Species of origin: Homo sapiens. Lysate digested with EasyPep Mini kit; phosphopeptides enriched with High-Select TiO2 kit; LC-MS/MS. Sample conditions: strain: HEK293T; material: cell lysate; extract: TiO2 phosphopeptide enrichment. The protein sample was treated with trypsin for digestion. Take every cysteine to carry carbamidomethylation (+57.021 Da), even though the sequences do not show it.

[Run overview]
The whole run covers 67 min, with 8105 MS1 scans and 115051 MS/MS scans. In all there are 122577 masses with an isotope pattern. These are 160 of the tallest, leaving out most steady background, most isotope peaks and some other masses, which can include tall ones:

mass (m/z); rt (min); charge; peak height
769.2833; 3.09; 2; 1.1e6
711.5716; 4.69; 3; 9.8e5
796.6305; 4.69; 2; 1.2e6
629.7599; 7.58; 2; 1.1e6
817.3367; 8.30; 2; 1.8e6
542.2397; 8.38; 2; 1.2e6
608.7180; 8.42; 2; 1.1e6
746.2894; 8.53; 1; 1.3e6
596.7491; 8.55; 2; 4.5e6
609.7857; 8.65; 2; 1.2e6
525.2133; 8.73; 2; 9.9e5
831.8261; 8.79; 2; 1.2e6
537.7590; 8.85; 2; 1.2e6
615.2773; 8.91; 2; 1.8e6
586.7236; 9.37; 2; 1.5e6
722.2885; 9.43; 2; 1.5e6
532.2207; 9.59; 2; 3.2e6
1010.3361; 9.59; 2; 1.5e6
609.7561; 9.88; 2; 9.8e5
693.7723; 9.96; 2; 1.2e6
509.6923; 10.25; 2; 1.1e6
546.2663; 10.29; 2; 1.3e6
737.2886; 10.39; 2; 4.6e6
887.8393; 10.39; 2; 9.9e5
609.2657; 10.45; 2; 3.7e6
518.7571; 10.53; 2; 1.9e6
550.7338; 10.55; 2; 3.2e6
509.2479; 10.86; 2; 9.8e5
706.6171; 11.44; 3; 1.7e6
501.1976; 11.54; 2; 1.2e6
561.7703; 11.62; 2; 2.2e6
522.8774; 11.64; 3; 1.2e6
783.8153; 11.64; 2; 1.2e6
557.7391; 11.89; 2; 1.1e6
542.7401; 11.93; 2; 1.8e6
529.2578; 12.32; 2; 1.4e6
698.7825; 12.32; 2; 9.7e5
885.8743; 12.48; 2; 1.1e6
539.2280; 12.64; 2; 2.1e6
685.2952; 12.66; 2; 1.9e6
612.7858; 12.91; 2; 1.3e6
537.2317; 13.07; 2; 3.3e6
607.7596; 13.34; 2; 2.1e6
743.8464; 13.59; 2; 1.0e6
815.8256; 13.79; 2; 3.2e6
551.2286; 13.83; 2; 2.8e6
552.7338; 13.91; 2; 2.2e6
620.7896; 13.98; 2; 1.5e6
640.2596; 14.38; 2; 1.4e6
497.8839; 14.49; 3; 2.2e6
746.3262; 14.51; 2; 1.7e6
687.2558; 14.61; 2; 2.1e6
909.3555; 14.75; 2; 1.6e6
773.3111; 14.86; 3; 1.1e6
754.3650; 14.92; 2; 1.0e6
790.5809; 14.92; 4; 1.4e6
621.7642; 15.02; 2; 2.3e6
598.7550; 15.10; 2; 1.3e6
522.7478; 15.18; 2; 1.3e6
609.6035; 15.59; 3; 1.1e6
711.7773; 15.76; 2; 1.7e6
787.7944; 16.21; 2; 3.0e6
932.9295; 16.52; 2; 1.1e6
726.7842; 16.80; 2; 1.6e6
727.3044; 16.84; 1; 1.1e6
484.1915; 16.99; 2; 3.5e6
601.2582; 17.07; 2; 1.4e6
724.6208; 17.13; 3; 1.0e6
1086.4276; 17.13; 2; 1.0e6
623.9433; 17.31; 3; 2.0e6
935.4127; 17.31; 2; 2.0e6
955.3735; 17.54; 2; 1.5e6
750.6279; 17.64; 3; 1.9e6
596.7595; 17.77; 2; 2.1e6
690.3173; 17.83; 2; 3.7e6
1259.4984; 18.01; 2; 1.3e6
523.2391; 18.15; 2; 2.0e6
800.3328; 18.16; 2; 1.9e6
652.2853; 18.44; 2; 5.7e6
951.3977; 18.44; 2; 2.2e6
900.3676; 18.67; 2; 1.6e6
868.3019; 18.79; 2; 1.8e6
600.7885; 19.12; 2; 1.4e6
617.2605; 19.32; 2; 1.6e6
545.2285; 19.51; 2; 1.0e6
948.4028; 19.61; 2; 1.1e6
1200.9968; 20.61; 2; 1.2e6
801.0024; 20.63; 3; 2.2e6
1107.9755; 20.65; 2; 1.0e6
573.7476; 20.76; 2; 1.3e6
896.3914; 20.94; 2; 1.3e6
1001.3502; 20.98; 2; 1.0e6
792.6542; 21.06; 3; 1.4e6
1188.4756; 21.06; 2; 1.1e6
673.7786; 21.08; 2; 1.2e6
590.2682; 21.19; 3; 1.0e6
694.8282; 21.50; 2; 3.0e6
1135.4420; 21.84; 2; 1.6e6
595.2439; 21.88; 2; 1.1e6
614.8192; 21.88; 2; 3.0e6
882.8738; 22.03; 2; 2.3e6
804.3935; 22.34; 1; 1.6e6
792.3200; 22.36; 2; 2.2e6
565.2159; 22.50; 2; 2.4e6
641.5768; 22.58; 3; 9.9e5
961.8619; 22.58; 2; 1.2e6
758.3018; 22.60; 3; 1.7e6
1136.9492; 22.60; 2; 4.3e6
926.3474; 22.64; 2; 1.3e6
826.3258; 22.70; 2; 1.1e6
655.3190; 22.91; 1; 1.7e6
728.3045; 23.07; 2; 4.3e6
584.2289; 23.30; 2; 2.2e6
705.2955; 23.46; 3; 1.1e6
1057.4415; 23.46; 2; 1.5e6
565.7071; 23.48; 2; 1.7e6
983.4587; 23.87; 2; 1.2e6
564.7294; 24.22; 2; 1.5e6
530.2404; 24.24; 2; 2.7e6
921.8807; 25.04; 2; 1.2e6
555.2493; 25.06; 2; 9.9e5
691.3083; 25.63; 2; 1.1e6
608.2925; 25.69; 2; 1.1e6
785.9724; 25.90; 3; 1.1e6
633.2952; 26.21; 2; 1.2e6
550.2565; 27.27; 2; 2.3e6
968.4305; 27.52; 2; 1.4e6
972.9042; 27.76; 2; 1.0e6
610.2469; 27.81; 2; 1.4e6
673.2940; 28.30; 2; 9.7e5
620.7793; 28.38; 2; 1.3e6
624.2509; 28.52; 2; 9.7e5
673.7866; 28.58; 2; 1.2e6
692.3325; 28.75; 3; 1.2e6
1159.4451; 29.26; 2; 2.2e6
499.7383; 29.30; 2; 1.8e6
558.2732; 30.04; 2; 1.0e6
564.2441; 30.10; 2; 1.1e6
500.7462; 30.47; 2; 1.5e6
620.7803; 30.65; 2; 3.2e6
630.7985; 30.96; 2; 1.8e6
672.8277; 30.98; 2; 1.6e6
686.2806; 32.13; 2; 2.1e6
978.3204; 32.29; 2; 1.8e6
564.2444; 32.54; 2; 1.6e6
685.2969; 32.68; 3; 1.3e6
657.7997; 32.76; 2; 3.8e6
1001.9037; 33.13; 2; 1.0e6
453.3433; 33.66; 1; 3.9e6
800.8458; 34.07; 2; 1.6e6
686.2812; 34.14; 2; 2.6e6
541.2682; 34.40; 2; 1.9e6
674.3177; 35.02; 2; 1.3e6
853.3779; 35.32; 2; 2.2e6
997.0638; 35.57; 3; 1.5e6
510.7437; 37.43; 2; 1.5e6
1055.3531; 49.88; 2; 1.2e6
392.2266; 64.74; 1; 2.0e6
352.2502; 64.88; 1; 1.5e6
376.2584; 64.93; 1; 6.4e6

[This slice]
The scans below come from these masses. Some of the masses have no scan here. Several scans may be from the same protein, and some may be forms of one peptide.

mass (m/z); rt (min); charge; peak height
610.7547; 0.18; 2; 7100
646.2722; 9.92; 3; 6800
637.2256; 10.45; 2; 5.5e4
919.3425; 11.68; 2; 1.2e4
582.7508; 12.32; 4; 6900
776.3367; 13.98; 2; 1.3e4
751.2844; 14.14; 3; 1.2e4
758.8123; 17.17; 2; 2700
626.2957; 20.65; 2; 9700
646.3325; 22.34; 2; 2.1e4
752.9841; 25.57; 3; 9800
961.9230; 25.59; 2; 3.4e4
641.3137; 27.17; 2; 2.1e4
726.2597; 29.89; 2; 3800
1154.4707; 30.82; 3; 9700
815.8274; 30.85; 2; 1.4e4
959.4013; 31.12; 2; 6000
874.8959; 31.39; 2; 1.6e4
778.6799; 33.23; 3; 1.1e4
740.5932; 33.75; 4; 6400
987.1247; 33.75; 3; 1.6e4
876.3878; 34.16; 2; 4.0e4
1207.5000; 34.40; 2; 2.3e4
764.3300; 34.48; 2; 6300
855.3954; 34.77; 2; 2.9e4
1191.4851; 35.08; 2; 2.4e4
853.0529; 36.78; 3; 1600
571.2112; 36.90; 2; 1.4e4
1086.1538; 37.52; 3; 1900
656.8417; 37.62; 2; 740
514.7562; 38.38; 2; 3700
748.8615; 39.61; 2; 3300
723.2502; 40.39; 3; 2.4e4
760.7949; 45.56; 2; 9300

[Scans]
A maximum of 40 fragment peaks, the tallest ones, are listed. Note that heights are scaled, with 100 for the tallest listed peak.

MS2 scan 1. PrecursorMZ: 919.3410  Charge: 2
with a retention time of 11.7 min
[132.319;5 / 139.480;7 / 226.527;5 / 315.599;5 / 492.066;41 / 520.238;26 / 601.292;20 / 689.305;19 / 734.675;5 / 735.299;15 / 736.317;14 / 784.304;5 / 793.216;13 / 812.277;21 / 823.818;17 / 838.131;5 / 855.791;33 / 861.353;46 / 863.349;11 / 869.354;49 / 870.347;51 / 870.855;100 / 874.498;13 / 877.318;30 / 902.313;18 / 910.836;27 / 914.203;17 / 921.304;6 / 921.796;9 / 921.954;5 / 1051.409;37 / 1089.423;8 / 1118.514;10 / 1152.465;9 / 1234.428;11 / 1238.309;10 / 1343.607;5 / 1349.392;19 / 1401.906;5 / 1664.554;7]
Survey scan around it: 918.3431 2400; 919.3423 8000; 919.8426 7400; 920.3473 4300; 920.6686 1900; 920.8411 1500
Best hit: KSDASDMNSDTS(ph)PSCR (prob. 0.60); else KSDASDMNSDTSPS(ph)CR (prob. 0.25)
From: Proline and serine-rich protein 2 (PROSER2, Q86WR7)
Peak annotations (best match): y6-H3PO4 at 689.305, b7 at 735.299, precursor-H3PO4^2 at 870.347, precursor-H3PO4^2+i at 870.855, y7 at 902.313, precursor-NH3^2 at 910.836, b10 at 1051.409, b11 at 1152.465, y10 at 1234.428

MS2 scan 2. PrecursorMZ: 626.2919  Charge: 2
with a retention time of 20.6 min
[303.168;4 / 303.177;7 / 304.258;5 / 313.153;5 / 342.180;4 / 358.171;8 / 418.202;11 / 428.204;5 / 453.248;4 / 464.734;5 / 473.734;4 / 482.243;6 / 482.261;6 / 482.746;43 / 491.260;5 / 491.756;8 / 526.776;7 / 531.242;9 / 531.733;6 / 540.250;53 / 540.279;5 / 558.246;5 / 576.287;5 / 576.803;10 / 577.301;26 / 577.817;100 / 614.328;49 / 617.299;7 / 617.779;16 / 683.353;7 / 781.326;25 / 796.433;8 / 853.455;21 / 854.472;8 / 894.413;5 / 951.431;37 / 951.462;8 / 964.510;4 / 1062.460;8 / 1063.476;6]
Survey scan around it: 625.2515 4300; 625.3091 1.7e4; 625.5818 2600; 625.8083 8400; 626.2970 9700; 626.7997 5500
Best hit: TAQGLS(ph)PVDQR (prob. 0.99)
From: E3 ubiquitin-protein ligase TRIM33 (TRIM33, Q9UPN9)
Peak annotations: y2 at 303.177, y6-H3PO4^2 at 342.180, b4 at 358.171, y3 at 418.202, b5-H2O at 453.248, y9-H3PO4^2 at 491.260, y10-H3PO4^2 at 526.776, y9-H2O^2 at 531.242, y9-NH3^2 at 531.733, y9^2 at 540.250, b6-H3PO4 at 540.279, precursor-H3PO4^2 at 577.301, y5 at 614.328, precursor-NH3^2 at 617.779, y6-H3PO4 at 683.353, y6 at 781.326, y7-H3PO4 at 796.433, y8-H3PO4 at 853.455, y7 at 894.413, y8 at 951.431, y9-NH3 at 1062.460

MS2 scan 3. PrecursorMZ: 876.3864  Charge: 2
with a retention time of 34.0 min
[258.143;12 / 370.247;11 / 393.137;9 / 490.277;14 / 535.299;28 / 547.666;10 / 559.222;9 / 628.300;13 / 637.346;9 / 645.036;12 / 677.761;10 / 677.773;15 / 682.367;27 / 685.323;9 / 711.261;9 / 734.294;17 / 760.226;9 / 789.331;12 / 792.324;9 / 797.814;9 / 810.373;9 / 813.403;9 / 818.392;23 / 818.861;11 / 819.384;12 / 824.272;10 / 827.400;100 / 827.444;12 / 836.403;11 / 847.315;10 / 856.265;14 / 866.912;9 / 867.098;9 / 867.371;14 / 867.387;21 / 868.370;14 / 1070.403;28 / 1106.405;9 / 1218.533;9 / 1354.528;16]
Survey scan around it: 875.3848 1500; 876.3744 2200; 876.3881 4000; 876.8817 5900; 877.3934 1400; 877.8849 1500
Best hit: GNLLHFPS(ph)SQGEEEK (prob. 0.55); else GNLLHFPSS(ph)QGEEEK (prob. 0.35)
From: TP53-binding protein 1 (TP53BP1, Q12888)
Peak annotations (best match): y2-H2O at 258.143, b5 at 535.299, y11^2 at 677.773, b6 at 682.367, y12-H3PO4^2 at 685.323, y7-NH3 at 789.331, precursor-H3PO4^2 at 827.400, precursor-H2O^2 at 867.387, y9 at 1070.403, b11 at 1218.533, y11 at 1354.528

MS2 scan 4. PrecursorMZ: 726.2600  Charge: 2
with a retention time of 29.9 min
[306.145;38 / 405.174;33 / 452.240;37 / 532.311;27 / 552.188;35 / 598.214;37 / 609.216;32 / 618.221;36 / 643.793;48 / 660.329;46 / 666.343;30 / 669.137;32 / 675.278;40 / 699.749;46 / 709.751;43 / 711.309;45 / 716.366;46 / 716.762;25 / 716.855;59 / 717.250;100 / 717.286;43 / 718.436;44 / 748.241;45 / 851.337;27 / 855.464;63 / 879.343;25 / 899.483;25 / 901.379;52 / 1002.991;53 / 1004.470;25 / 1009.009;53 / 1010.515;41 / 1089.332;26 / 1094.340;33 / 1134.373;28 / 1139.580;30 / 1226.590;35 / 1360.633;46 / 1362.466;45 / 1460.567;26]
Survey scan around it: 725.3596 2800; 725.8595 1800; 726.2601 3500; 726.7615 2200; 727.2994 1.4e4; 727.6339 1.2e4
Best hit: unassigned

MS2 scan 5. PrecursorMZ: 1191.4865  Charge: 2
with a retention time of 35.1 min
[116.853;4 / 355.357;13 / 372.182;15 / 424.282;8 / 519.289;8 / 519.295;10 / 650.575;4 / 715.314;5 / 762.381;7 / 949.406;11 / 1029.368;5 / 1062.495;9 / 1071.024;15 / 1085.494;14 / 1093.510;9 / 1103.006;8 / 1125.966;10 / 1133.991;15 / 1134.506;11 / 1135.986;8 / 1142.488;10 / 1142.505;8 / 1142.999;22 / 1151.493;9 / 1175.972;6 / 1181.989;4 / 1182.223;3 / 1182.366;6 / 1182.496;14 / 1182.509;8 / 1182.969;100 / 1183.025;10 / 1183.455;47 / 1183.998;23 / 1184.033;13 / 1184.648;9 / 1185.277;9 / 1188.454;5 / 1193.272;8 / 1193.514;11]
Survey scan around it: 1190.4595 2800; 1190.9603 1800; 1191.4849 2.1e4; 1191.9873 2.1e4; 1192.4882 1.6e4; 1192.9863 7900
Best hit: QDKPMDTS(ph)VLS(ph)EEGGEPFQK (prob. 0.35); else QDKPMDT(ph)SVLS(ph)EEGGEPFQK (prob. 0.15); else QDKPMDT(ph)S(ph)VLSEEGGEPFQK (prob. 0.10)
From: TP53-binding protein 1 (TP53BP1, Q12888), if the peptide is right
Peak annotations (best match): b3 at 372.182, y4 at 519.295, b6 at 715.314, y7 at 762.381, precursor-H3PO4^2 at 1142.488, precursor-H3PO4^2+i at 1142.999, precursor-H2O^2 at 1182.496, precursor-NH3^2 at 1182.969

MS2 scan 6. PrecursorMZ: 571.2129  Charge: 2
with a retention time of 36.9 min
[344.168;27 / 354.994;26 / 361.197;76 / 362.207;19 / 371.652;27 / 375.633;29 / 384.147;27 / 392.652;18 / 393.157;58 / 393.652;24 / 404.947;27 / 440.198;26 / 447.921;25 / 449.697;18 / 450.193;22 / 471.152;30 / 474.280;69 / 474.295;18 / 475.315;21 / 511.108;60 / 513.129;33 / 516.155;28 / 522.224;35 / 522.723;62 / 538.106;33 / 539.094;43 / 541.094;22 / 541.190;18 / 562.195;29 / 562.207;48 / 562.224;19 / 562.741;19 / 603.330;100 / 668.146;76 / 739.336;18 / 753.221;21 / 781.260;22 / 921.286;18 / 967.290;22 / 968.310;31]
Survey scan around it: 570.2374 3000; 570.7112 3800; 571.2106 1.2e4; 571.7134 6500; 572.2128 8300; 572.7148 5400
Best hit: GS(ph)AY(ph)EIWR (prob. 0.90)
From: Isoform 6 of Titin (TTN, Q8WZ42-6)
Peak annotations: y2-NH3 at 344.168, y2 at 361.197, y6-H2O^2 at 450.193, y3 at 474.280, precursor-H3PO4^2 at 522.224, b4 at 539.094, precursor-H2O^2 at 562.207, y4 at 603.330, b5 at 668.146, b7 at 967.290

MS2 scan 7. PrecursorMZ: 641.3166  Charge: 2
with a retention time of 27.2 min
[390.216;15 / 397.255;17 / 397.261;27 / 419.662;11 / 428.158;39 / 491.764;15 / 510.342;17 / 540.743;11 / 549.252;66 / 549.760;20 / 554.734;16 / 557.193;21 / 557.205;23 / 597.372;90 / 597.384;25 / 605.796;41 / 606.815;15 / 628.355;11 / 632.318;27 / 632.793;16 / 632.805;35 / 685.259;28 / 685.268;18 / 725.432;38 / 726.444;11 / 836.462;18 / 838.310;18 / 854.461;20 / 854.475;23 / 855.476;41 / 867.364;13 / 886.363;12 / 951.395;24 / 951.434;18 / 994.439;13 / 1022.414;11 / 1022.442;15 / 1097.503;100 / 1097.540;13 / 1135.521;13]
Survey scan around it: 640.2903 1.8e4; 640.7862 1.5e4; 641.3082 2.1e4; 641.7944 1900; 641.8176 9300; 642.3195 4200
Best hit: ALY(ph)EQSLHIK (prob. 0.99)
From: COP9 signalosome complex subunit 2 (COPS2, P61201)
Peak annotations: y3 at 397.255, b3 at 428.158, y4 at 510.342, y8-NH3^2 at 540.743, y8^2 at 549.252, b4 at 557.205, y5 at 597.372, y9^2 at 605.796, precursor-H2O^2 at 632.318, precursor-NH3^2 at 632.805, b5 at 685.259, y6 at 725.432, y7-H2O at 836.462, y7 at 854.475, b7-H2O at 867.364, a8 at 994.439, b8 at 1022.442, y8 at 1097.503, b9 at 1135.521

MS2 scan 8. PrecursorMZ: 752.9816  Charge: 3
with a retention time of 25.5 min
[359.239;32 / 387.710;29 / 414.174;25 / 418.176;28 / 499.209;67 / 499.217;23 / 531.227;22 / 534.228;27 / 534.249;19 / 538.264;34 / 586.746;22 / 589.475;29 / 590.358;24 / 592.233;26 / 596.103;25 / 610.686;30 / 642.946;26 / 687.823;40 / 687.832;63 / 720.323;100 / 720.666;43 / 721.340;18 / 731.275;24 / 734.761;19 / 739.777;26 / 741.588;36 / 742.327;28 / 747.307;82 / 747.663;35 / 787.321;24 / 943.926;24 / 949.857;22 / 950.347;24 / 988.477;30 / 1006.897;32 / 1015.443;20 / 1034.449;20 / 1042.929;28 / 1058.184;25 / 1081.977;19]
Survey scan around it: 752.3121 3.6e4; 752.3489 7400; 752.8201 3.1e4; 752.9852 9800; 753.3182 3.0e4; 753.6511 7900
Best hit: RDQMEGS(ph)PNSSESFEHIAR (prob. 0.65); else RDQMEGSPNS(ph)SESFEHIAR (prob. 0.10); else RDQMEGSPNSS(ph)ESFEHIAR (prob. 0.05)
From: Protein PRRC2C (PRRC2C, Q9Y520)
Peak annotations (best match): y3 at 359.239, FEH internal at 414.174, b9-H3PO4^2 at 499.209, b4 at 531.227, y9^2 at 538.264, precursor-H3PO4^3 at 720.323, b13-NH3^2 at 734.761, precursor-NH3^3 at 747.307, b16^2 at 949.857, y8 at 988.477

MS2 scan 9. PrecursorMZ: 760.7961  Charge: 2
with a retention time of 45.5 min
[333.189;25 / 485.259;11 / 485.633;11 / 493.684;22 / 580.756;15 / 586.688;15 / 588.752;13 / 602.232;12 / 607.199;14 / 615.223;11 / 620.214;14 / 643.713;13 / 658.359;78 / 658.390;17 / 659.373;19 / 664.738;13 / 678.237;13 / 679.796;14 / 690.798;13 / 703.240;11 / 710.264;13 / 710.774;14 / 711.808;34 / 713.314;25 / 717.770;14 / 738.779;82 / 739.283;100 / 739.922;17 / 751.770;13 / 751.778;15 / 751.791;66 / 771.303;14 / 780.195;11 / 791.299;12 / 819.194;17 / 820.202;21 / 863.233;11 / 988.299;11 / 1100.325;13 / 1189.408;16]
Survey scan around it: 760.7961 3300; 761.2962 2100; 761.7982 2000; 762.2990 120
Best hit: no reliable match

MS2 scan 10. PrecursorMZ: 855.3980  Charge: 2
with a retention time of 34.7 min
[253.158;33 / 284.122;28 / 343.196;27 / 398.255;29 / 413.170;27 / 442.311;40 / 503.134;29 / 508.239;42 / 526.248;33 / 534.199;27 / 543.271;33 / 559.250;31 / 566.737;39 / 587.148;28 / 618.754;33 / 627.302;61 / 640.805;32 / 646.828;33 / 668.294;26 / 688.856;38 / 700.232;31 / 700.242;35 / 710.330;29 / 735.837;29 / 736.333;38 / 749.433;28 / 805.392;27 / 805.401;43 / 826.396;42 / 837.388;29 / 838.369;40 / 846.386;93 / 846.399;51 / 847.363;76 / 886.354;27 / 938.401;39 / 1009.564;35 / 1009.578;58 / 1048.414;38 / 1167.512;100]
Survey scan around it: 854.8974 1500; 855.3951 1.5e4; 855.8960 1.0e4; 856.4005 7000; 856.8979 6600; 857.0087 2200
Best hit: DNNY(ph)LPYPIHQVR as its M+1 isotope (prob. 0.40); else SETFRDTY(ph)RLWR (prob. 0.10)
From: Dual specificity protein kinase CLK2 (CLK2, P49760), if the peptide is right
Peak annotations (best match): b4 at 587.148, b5 at 700.232, y6 at 749.433, precursor-NH3^2 at 846.386, y8 at 1009.564

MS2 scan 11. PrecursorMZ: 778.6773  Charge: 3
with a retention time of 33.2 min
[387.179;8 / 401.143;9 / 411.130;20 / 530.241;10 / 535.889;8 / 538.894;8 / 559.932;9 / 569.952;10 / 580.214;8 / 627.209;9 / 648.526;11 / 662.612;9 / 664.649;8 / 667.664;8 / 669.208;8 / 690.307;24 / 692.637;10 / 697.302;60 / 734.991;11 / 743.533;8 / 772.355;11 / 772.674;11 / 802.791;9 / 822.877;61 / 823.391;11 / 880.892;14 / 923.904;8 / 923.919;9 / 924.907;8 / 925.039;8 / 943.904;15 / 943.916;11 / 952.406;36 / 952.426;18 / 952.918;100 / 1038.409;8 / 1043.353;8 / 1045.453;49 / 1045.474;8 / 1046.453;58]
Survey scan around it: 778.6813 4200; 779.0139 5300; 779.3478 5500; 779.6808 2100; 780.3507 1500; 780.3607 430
Best hit: MLWGSDPY(ph)PHAEPQQATTPK (prob. 0.55)
From: Protein PRRC2C (PRRC2C, Q9Y520), if the peptide is right
Peak annotations: y18^3 at 697.302, precursor-H2O^3 at 772.674, y14^2 at 822.877, y16^2 at 923.904, y17-NH3^2 at 943.904, y17^2 at 952.406, y18^2 at 1045.453

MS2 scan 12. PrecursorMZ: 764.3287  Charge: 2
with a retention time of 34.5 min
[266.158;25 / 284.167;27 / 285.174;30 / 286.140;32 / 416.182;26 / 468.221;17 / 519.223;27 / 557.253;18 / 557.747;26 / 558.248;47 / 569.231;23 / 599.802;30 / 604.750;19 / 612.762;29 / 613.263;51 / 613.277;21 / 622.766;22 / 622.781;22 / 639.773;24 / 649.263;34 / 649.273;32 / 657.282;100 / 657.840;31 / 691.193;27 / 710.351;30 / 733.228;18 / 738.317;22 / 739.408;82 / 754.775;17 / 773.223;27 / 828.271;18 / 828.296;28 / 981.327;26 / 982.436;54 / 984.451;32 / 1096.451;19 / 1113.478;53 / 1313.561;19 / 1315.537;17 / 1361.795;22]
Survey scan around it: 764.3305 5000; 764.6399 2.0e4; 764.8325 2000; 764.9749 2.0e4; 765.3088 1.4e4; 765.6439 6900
Best hit: DVAEMY(ph)DNILHK (prob. 0.99)
From: Serine/threonine-protein kinase Sgk3 (SGK3, Q96BR1)
Peak annotations: y2-H2O at 266.158, b3 at 286.140, y9-H2O^2 at 612.762, y10^2 at 657.282, y6 at 739.408, y7 at 982.436, y8-NH3 at 1096.451, y8 at 1113.478, y10 at 1313.561

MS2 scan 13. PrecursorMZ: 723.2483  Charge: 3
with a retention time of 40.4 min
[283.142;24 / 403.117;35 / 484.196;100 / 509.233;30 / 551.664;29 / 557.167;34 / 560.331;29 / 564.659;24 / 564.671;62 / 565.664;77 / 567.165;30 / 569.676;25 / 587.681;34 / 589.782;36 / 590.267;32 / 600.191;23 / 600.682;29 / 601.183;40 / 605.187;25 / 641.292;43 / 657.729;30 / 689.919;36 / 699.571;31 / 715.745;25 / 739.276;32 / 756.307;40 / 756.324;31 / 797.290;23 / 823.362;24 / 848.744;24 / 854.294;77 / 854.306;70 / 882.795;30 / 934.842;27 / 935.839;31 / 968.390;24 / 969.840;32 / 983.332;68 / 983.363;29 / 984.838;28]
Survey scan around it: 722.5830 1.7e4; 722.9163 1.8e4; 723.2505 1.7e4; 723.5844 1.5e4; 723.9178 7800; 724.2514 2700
Best hit: no peptide assigned

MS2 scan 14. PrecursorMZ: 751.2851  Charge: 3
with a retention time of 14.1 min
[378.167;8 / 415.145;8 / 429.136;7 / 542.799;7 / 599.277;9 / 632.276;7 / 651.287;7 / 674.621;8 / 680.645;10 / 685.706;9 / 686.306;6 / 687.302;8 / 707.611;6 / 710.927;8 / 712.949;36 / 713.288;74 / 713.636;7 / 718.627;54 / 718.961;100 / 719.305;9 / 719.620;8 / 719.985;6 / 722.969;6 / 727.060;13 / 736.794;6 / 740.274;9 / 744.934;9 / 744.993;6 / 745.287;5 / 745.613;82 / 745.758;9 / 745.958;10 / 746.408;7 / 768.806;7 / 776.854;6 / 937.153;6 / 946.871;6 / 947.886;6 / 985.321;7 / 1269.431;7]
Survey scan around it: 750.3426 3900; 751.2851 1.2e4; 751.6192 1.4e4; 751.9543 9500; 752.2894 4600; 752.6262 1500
Best hit: QRGS(ph)ETDTDSEIHESAS(ph)DK (prob. 0.10); else QRGS(ph)ETDTDSEIHES(ph)ASDK (prob. 0.10); else QRGSET(ph)DTDSEIHESAS(ph)DK (prob. 0.05); else QRGSETDT(ph)DSEIHESAS(ph)DK (prob. 0.05)
From: Protein PRRC2C (PRRC2C, Q9Y520), if the peptide is right
Peak annotations (best match): y7-H3PO4^2 at 378.167, y3 at 429.136, b12-H3PO4^2 at 651.287, precursor-H3PO4^3 at 718.627, precursor-H3PO4^3+i at 718.961, precursor-H2O^3 at 745.287, precursor-NH3^3 at 745.613, b13^2 at 768.806, b17-H3PO4^2 at 946.871, b11-NH3 at 1269.431

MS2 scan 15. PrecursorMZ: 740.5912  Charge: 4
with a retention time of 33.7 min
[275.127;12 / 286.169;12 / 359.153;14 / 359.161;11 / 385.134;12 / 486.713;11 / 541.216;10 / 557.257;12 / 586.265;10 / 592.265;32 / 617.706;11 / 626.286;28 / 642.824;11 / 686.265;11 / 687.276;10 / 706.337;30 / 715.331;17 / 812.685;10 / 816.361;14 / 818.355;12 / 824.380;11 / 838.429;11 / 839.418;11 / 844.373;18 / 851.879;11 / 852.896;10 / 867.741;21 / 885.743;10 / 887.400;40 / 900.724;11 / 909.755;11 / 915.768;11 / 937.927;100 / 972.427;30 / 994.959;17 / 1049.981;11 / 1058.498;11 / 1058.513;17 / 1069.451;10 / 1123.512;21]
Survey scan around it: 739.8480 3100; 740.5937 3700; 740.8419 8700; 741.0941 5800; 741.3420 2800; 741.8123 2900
Best hit: SEAALDQEQITAAY(ph)SVEHNQLEAHPK (prob. 0.90)
From: Protein PRRC2C (PRRC2C, Q9Y520)
Peak annotations: b4 at 359.153, y11-NH3^2 at 642.824, b7 at 715.331, y13^2 at 816.361, b8 at 844.373, y14^2 at 851.879, y22^3 at 867.741, y15^2 at 887.400, y16^2 at 937.927, b9 at 972.427, y18-NH3^2 at 1049.981, y18^2 at 1058.498, b19^2 at 1069.451

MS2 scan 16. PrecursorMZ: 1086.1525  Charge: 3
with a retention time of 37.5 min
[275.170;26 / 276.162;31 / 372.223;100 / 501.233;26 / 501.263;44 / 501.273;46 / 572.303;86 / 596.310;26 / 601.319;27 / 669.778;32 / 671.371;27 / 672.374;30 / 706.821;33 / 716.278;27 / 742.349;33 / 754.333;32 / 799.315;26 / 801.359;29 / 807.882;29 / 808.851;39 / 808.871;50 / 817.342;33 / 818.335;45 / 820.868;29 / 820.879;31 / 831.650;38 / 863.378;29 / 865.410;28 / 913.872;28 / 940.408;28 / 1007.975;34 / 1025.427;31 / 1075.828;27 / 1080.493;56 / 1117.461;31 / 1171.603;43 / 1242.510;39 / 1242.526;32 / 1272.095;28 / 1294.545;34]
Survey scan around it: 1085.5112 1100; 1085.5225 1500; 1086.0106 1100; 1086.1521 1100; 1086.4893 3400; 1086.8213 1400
Best hit: TAQQN(deam)GDTPEAQGLDIT(ph)TYGESNLVAEPQK (prob. 0.80)
From: Condensin complex subunit 2 (NCAPH, Q15003), if the peptide is right
Peak annotations: y2 at 275.170, y3 at 372.223, y4 at 501.263, y5 at 572.303, y6 at 671.371, b7 at 716.278, b8-H2O at 799.315, y14^2 at 808.871, b8 at 817.342, y15^2 at 865.410, y18^2 at 1007.975, b10-H2O at 1025.427, precursor-NH3^3 at 1080.493, y11 at 1171.603, b12 at 1242.526

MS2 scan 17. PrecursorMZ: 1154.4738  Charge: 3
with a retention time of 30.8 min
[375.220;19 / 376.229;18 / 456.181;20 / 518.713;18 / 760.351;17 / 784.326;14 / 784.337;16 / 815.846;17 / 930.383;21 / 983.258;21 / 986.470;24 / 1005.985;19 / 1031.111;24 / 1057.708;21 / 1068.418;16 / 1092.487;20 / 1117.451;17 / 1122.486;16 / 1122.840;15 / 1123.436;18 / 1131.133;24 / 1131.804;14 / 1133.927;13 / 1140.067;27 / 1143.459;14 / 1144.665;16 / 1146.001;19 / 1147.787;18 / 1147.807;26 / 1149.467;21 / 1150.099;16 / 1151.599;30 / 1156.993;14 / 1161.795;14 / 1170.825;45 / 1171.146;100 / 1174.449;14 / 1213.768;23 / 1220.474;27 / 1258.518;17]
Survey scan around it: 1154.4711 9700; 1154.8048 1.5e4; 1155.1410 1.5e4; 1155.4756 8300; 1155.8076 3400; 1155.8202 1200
Best hit: FRENPDQVEPEDGSDVS(ph)PGPNSEDS(ph)IEEVK (prob. 0.30); else FRENPDQVEPEDGSDVS(ph)PGPNS(ph)EDSIEEVK (prob. 0.10); else FRENPDQVEPEDGS(ph)DVSPGPNSEDS(ph)IEEVK (prob. 0.05)
From: Isoform 3 of Ligand-dependent corepressor (LCOR, Q96JN0-3), if the peptide is right
Peak annotations (best match): y3 at 375.220, y6 at 784.337, b8 at 986.470, b19^2 at 1068.418

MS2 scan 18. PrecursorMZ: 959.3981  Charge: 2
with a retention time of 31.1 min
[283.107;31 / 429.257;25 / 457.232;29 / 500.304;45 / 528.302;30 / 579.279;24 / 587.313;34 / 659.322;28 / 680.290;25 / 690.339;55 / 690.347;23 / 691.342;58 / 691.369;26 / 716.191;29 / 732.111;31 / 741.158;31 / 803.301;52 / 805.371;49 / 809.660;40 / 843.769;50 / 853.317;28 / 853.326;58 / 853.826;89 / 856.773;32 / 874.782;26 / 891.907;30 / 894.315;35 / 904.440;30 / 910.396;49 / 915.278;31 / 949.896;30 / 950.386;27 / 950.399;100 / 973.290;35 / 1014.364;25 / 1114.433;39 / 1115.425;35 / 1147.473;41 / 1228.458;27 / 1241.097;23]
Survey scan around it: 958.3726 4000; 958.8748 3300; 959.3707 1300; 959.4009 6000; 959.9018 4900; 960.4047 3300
Best hit: VITDVY(ph)Y(ph)VDGTEVER (prob. 0.90)
From: TP53-binding protein 1 (TP53BP1, Q12888)
Peak annotations: b5 at 528.302, y6 at 690.339, y7 at 805.371, y13^2 at 853.326, y13^2+i at 853.826, y8 at 904.440, precursor-H2O^2 at 950.399, b7 at 1014.364, y9 at 1147.473, b9 at 1228.458

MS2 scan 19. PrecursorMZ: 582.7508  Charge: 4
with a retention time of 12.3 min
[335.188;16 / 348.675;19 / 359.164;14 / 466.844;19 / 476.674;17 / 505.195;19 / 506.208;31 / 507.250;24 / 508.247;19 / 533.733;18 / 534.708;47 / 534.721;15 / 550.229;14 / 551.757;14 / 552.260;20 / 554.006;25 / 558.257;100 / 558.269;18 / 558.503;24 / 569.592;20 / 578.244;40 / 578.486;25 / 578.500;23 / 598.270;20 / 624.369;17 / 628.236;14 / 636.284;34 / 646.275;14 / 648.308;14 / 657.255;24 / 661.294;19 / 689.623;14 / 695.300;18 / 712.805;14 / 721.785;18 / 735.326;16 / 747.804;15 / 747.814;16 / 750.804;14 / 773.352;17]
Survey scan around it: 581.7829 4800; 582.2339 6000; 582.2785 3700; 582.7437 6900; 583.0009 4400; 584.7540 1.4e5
Best hit: RQRGS(ph)ETDTDSEIHESASDK (prob. 0.45); else RQRGSET(ph)DTDSEIHESASDK (prob. 0.20); else RQRGSETDT(ph)DSEIHESASDK (prob. 0.20); else RQRGSETDTDS(ph)EIHESASDK (prob. 0.05)
From: Protein PRRC2C (PRRC2C, Q9Y520)
Peak annotations (best match): b6-H3PO4^2 at 348.675, y5 at 507.250, y9^2 at 508.247, y10^2 at 551.757, y10^2+i at 552.260, precursor-H3PO4^4 at 558.257, precursor-H3PO4^4+i at 558.503, precursor-H2O^4 at 578.244, precursor-NH3^4 at 578.486, precursor-H2O^4+i at 578.500, y6 at 636.284, b11^2 at 657.255, b18^3 at 689.623, b12^2 at 721.785, y7 at 773.352

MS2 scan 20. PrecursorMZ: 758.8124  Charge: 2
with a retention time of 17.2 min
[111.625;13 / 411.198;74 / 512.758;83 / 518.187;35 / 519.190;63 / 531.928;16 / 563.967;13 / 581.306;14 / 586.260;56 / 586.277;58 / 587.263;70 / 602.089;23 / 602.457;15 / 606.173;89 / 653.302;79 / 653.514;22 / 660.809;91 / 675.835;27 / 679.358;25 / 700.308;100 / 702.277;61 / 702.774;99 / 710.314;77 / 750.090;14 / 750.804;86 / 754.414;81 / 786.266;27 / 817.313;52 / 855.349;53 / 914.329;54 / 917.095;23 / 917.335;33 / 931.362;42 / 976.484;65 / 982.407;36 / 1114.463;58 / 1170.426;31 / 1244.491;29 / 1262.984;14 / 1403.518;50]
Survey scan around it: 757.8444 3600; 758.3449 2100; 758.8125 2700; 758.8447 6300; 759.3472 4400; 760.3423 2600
Best hit: LCEDQNGNPY(ph)VK (prob. 0.90)
From: Kinesin-like protein KIF20A (KIF20A, O95235)
Peak annotations: b4 at 518.187, y4 at 586.260, y5 at 700.308, y11^2 at 702.277, y11^2+i at 702.774, b7 at 817.313, b8-NH3 at 914.329, b8 at 931.362, y8-NH3 at 982.407, y9 at 1114.463, y11 at 1403.518

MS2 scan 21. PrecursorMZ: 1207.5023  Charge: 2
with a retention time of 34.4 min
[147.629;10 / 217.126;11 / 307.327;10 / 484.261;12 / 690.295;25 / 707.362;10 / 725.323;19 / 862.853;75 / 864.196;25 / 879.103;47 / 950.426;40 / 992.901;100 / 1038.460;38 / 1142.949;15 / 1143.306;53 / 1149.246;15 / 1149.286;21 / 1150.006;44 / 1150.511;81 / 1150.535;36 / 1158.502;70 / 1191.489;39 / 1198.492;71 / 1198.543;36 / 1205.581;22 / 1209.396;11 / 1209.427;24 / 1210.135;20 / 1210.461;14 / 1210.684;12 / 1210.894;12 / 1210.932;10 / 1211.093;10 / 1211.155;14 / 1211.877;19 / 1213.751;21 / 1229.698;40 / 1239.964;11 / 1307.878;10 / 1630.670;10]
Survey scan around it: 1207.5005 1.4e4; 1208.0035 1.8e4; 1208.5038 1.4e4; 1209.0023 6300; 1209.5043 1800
Best hit: MLWGSDPY(ph)PHAEPQQATT(ph)PK (prob. 0.30); else MLWGSDPY(ph)PHAEPQQAT(ph)TPK (prob. 0.25)
From: Protein PRRC2C (PRRC2C, Q9Y520), if the peptide is right
Peak annotations (best match): b6 at 690.295, y6 at 725.323, y14^2 at 862.853, y8 at 950.426, y10 at 1150.511, precursor-H3PO4^2 at 1158.502, precursor-H2O^2 at 1198.492

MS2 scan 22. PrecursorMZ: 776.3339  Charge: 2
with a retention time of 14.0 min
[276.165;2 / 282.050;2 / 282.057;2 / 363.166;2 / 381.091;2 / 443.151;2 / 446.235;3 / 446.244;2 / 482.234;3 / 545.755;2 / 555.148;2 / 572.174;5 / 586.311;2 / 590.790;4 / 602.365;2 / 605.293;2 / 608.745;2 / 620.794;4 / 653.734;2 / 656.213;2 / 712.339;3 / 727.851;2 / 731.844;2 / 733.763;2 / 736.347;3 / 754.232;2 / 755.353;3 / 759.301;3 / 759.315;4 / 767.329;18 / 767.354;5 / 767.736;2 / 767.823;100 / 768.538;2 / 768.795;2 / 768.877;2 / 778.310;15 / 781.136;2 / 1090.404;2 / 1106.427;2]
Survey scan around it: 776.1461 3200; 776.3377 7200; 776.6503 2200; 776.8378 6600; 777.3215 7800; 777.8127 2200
Best hit: QY(ph)AENYTRPSSR (prob. 0.90)
From: Leucine-rich repeat flightless-interacting protein 2 (LRRFIP2, Q9Y608)
Peak annotations: y4 at 446.235, y8-NH3^2 at 482.234, b4-NH3 at 555.148, b4 at 572.174, y10^2 at 590.790, precursor-H2O^2 at 767.329, precursor-NH3^2 at 767.823, b8 at 1106.427

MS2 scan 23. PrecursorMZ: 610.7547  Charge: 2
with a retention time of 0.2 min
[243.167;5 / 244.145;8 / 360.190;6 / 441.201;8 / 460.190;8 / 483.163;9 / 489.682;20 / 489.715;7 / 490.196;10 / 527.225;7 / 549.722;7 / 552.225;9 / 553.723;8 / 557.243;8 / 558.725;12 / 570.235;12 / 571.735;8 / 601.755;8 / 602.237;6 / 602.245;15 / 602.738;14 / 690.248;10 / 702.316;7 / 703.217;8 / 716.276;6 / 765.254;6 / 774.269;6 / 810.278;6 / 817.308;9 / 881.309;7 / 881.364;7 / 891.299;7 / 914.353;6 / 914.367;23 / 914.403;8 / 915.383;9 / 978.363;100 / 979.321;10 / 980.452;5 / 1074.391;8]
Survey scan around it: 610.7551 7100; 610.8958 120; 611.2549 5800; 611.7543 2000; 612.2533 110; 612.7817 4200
Best hit: NKPTM(ox)NY(ph)EK (prob. 0.98)
From: GA-binding protein alpha chain (GABPA, Q06546)
Peak annotations: y7^2 at 489.682, y8^2 at 553.723, precursor-H2O^2 at 601.755, precursor-NH3^2 at 602.245, b6 at 702.316, y6-CH4SO at 817.308, y6 at 881.309, y7 at 978.363, b8 at 1074.391

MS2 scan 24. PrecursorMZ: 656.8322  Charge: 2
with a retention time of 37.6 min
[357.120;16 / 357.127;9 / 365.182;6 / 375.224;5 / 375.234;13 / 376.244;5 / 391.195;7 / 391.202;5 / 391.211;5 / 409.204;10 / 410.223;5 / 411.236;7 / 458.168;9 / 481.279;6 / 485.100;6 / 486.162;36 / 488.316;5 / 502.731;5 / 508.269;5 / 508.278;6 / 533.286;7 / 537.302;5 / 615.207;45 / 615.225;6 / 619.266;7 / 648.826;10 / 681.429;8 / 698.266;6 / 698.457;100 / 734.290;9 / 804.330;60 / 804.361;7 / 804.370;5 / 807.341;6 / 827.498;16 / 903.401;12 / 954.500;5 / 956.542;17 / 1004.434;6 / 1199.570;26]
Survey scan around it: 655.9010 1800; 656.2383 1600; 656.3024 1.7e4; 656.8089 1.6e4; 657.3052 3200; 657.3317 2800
Best hit: IY(ph)EEPIILSR (prob. 0.99)
From: DNA repair and recombination protein RAD54B (RAD54B, Q9Y620)
Peak annotations: b2 at 357.120, y3 at 375.234, a3 at 458.168, b3 at 486.162, y4 at 488.316, b4 at 615.207, y6-NH3 at 681.429, y6 at 698.457, b6-H2O at 807.341, y7 at 827.498, y8 at 956.542, y9 at 1199.570

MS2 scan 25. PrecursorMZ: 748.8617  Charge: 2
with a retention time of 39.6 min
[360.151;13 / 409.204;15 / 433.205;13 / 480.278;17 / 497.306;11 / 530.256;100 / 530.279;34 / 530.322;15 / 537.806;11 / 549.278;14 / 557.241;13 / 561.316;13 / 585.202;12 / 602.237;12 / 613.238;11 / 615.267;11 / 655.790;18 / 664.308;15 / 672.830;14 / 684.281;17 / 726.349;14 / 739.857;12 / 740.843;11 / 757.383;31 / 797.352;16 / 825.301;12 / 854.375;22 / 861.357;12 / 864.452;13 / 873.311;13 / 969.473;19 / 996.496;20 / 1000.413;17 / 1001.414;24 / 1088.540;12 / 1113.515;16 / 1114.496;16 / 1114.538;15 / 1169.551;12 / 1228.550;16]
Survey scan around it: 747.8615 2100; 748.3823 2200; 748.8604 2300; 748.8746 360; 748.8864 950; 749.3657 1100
Best hit: GLVNLY(ph)NLPGDNK (prob. 0.99)
From: Mediator of RNA polymerase II transcription subunit 1 (MED1, Q15648)
Peak annotations: y4 at 433.205, b5-NH3 at 480.278, b5 at 497.306, y5 at 530.256, NLY(ph)N internal at 585.202, precursor-H2O^2 at 739.857, y7 at 757.383, b7 at 854.375, y8 at 1000.413, y9 at 1113.515

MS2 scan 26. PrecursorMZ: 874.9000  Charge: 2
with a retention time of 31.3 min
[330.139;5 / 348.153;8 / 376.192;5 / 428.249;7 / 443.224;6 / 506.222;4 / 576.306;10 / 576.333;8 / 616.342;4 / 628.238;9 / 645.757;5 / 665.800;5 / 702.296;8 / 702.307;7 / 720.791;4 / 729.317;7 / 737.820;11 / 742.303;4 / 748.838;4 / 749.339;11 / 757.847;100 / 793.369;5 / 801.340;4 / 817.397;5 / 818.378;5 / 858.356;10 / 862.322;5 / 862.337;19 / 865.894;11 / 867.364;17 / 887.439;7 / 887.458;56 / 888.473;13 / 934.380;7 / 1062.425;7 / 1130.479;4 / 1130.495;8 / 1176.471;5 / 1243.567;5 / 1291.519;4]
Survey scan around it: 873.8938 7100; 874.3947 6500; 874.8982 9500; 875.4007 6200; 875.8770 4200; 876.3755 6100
Best hit: YAPSSLY(ph)PSSLQAER (prob. 0.99)
From: Isoform 3 of Ligand-dependent corepressor (LCOR, Q96JN0-3)
Peak annotations: b5 at 506.222, y5 at 616.342, PSSLY(ph) internal at 628.238, y11^2 at 665.800, y13-H2O^2 at 748.838, y13-NH3^2 at 749.339, y13^2 at 757.847, y14^2 at 793.369, b7 at 862.337, precursor-H2O^2 at 865.894, y8 at 887.458, y9 at 1130.495, y10 at 1243.567

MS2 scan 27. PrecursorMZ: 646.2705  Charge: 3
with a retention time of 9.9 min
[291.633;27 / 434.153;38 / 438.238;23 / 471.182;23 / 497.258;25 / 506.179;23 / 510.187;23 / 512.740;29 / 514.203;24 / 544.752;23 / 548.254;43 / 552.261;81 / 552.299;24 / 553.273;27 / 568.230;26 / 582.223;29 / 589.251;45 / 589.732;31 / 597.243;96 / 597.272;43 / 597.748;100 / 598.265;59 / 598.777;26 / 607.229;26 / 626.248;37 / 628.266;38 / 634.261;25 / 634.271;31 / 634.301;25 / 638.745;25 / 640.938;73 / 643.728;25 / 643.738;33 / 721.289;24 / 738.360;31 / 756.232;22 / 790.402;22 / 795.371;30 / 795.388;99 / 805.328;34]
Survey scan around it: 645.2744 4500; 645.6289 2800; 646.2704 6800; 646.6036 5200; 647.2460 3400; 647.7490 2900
Best hit: PSSHSQY(ph)TSSGSVSSSGSK (prob. 0.80)
From: Mediator of RNA polymerase II transcription subunit 1 (MED1, Q15648), if the peptide is right
Peak annotations: b7^2 at 434.153, y6 at 552.261, y7-NH3 at 634.301, b12^2 at 643.738, y14^2 at 721.289, y8 at 738.360, y9 at 795.388

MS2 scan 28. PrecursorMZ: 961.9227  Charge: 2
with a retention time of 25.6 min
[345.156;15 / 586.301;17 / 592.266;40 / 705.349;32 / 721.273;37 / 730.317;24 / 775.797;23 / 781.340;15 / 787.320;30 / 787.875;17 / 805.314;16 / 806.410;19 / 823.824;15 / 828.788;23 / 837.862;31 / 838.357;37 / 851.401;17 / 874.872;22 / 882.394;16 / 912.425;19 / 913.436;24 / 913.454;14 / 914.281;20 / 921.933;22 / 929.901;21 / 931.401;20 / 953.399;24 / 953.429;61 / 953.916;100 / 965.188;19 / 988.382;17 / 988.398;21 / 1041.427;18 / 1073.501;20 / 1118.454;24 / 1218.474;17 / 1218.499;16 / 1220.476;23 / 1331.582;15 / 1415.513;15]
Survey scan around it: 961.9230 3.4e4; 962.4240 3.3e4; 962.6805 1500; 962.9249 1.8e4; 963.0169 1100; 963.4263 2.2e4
Best hit: FTNTQITEHY(ph)STCIK (prob. 0.75); else FTNTQITEHYS(ph)TCIK (prob. 0.10)
From: Condensin complex subunit 2 (NCAPH, Q15003)
Peak annotations (best match): b3-H2O at 345.156, b5 at 592.266, b6 at 705.349, y11^2 at 730.317, b7 at 806.410, b13-NH3^2 at 823.824, y13^2 at 837.862, y13^2+i at 838.357, precursor-NH3^2 at 953.399, y7 at 988.398, y9 at 1218.474, y10 at 1331.582

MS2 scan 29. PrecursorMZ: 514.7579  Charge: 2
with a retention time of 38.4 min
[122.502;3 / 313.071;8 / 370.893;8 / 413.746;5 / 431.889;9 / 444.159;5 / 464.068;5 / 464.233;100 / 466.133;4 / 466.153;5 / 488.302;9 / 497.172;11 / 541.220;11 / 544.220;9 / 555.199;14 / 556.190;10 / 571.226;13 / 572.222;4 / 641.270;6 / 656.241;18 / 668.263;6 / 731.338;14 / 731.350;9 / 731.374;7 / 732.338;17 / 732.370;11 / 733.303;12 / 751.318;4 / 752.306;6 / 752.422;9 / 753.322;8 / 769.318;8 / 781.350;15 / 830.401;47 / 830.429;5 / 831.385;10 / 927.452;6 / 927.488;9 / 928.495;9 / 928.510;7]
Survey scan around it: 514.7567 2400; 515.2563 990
Best hit: TPVY(ph)DLLK (prob. 0.99)
From: RISC-loading complex subunit TARBP2 (TARBP2, Q15633)
Peak annotations: y7^2 at 464.233, y4 at 488.302, b5 at 656.241, y5 at 731.338, b6-H2O at 751.318, b6 at 769.318, PVY(ph)DLL internal at 781.350, y6 at 830.401, y7 at 927.452

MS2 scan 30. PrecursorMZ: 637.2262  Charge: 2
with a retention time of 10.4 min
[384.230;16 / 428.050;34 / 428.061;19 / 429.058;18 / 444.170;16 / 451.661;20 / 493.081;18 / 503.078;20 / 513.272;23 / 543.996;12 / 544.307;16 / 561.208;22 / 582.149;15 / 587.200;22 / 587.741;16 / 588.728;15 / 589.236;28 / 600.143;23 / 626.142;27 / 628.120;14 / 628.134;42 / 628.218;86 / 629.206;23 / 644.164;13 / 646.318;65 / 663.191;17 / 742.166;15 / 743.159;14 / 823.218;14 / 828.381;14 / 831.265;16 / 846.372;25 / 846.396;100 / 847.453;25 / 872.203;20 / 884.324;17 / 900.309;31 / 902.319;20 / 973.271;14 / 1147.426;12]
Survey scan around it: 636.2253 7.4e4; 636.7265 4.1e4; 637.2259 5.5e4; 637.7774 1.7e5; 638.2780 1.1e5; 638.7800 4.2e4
Best hit: unassigned

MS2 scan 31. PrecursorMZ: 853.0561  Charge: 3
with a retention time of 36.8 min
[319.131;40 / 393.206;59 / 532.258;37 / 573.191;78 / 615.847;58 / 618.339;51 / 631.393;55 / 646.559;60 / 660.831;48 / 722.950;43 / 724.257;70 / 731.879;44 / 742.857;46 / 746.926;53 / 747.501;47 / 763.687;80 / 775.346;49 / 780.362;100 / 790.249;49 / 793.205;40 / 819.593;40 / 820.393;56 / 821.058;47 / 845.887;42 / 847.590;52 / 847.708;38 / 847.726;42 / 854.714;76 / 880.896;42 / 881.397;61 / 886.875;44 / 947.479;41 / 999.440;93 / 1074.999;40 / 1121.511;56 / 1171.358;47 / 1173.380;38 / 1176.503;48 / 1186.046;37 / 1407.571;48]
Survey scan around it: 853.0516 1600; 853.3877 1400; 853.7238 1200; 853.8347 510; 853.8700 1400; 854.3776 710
Best hit: TSEIEPKNS(ph)PEDLGLSLTGDSCK (prob. 0.85)
From: TP53-binding protein 1 (TP53BP1, Q12888)
Peak annotations: b7^2 at 393.206, y7 at 780.362, precursor-H3PO4^3 at 820.393, b15^2 at 845.887, b16-NH3^2 at 880.896, b16-NH3^2+i at 881.397, y16^2 at 886.875, b18-H3PO4^2 at 947.479, y18^2 at 999.440, y21-NH3^2 at 1176.503, b12 at 1407.571

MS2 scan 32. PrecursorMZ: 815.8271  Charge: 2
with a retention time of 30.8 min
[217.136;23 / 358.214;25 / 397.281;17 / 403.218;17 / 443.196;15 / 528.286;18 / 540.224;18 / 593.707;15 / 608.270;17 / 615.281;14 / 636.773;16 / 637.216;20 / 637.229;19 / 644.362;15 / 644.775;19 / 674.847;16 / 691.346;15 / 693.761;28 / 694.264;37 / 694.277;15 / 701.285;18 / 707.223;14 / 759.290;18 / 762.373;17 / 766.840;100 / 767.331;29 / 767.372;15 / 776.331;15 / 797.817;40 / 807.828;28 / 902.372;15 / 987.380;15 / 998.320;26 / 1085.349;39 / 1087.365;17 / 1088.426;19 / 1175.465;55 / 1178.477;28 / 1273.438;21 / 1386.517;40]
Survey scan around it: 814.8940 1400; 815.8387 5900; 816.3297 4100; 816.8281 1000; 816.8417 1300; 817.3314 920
Best hit: LMLSTSEY(ph)SQS(ph)PK (prob. 0.40); else LMLSTSEYS(ph)QS(ph)PK (prob. 0.25); else LMLSTS(ph)EYSQS(ph)PK (prob. 0.20); else LMLSTSEY(ph)S(ph)QSPK (prob. 0.10)
From: TP53-binding protein 1 (TP53BP1, Q12888)
Peak annotations (best match): a2 at 217.136, b3 at 358.214, b5-H2O at 528.286, y9^2 at 593.707, y10^2 at 637.229, y11-H3PO4^2 at 644.775, y11^2 at 693.761, y11^2+i at 694.264, y12^2 at 759.290, b7 at 762.373, precursor-H3PO4^2 at 766.840, b8-H2O at 987.380, y7 at 998.320, y8 at 1085.349, y9-H3PO4 at 1088.426, y10-H3PO4 at 1175.465, y10 at 1273.438, y11 at 1386.517

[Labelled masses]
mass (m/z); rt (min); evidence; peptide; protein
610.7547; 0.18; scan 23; NKPTM(ox)NY(ph)EK; GABPA
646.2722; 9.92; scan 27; PSSHSQY(ph)TSSGSVSSSGSK (uncertain); MED1, if the peptide is right
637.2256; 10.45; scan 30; no label; -
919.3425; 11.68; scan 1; KSDASDMNSDTS(ph)PSCR (site uncertain); PROSER2
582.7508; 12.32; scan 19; RQRGS(ph)ETDTDSEIHESASDK (site uncertain); PRRC2C
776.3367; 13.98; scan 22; QY(ph)AENYTRPSSR; LRRFIP2
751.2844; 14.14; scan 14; QRGS(ph)ETDTDSEIHESAS(ph)DK (only a guess); PRRC2C, if the peptide is right
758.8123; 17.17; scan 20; LCEDQNGNPY(ph)VK; KIF20A
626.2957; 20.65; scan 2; TAQGLS(ph)PVDQR; TRIM33
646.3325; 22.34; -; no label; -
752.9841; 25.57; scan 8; RDQMEGS(ph)PNSSESFEHIAR (site uncertain); PRRC2C
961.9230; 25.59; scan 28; FTNTQITEHY(ph)STCIK (site uncertain); NCAPH
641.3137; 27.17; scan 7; ALY(ph)EQSLHIK; COPS2
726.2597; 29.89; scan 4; no label; -
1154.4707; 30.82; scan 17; FRENPDQVEPEDGSDVS(ph)PGPNSEDS(ph)IEEVK (only a guess); LCOR, if the peptide is right
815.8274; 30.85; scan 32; LMLSTSEY(ph)SQS(ph)PK (site uncertain); TP53BP1
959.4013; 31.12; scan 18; VITDVY(ph)Y(ph)VDGTEVER; TP53BP1
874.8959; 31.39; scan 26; YAPSSLY(ph)PSSLQAER; LCOR
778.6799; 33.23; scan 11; MLWGSDPY(ph)PHAEPQQATTPK (uncertain); PRRC2C, if the peptide is right
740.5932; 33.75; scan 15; SEAALDQEQITAAY(ph)SVEHNQLEAHPK; PRRC2C
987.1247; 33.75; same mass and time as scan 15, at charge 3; SEAALDQEQITAAY(ph)SVEHNQLEAHPK; PRRC2C
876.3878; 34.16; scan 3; GNLLHFPS(ph)SQGEEEK (site uncertain); TP53BP1
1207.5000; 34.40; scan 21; MLWGSDPY(ph)PHAEPQQATT(ph)PK (only a guess); PRRC2C, if the peptide is right
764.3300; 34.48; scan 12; DVAEMY(ph)DNILHK; SGK3
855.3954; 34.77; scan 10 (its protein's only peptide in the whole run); DNNY(ph)LPYPIHQVR as its M+1 isotope (only a guess); CLK2, if the peptide is right (rests on one peptide)
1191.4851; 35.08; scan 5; QDKPMDTS(ph)VLS(ph)EEGGEPFQK (only a guess); TP53BP1, if the peptide is right
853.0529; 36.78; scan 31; TSEIEPKNS(ph)PEDLGLSLTGDSCK; TP53BP1
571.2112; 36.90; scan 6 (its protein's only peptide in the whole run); GS(ph)AY(ph)EIWR; TTN (rests on one peptide)
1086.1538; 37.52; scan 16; TAQQN(deam)GDTPEAQGLDIT(ph)TYGESNLVAEPQK (uncertain); NCAPH, if the peptide is right
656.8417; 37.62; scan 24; IY(ph)EEPIILSR; RAD54B
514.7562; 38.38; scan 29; TPVY(ph)DLLK; TARBP2
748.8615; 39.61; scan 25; GLVNLY(ph)NLPGDNK; MED1
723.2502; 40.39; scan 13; no label; -
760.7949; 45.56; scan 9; no label; -

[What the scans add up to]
- Scans 3, 18, 31 and 32: 4 peptides of TP53-binding protein 1 (TP53BP1, Q12888). These scans cover residues 492-527, 1060-1074 and 1253-1267 of its 1972 residues. Scan 5 may belong here too.
- Scans 8, 15 and 19: 3 peptides of Protein PRRC2C (PRRC2C, Q9Y520). These scans cover residues 773-791, 834-859 and 1259-1278 of its 2896 residues. Scans 11, 14 and 21 may belong here too.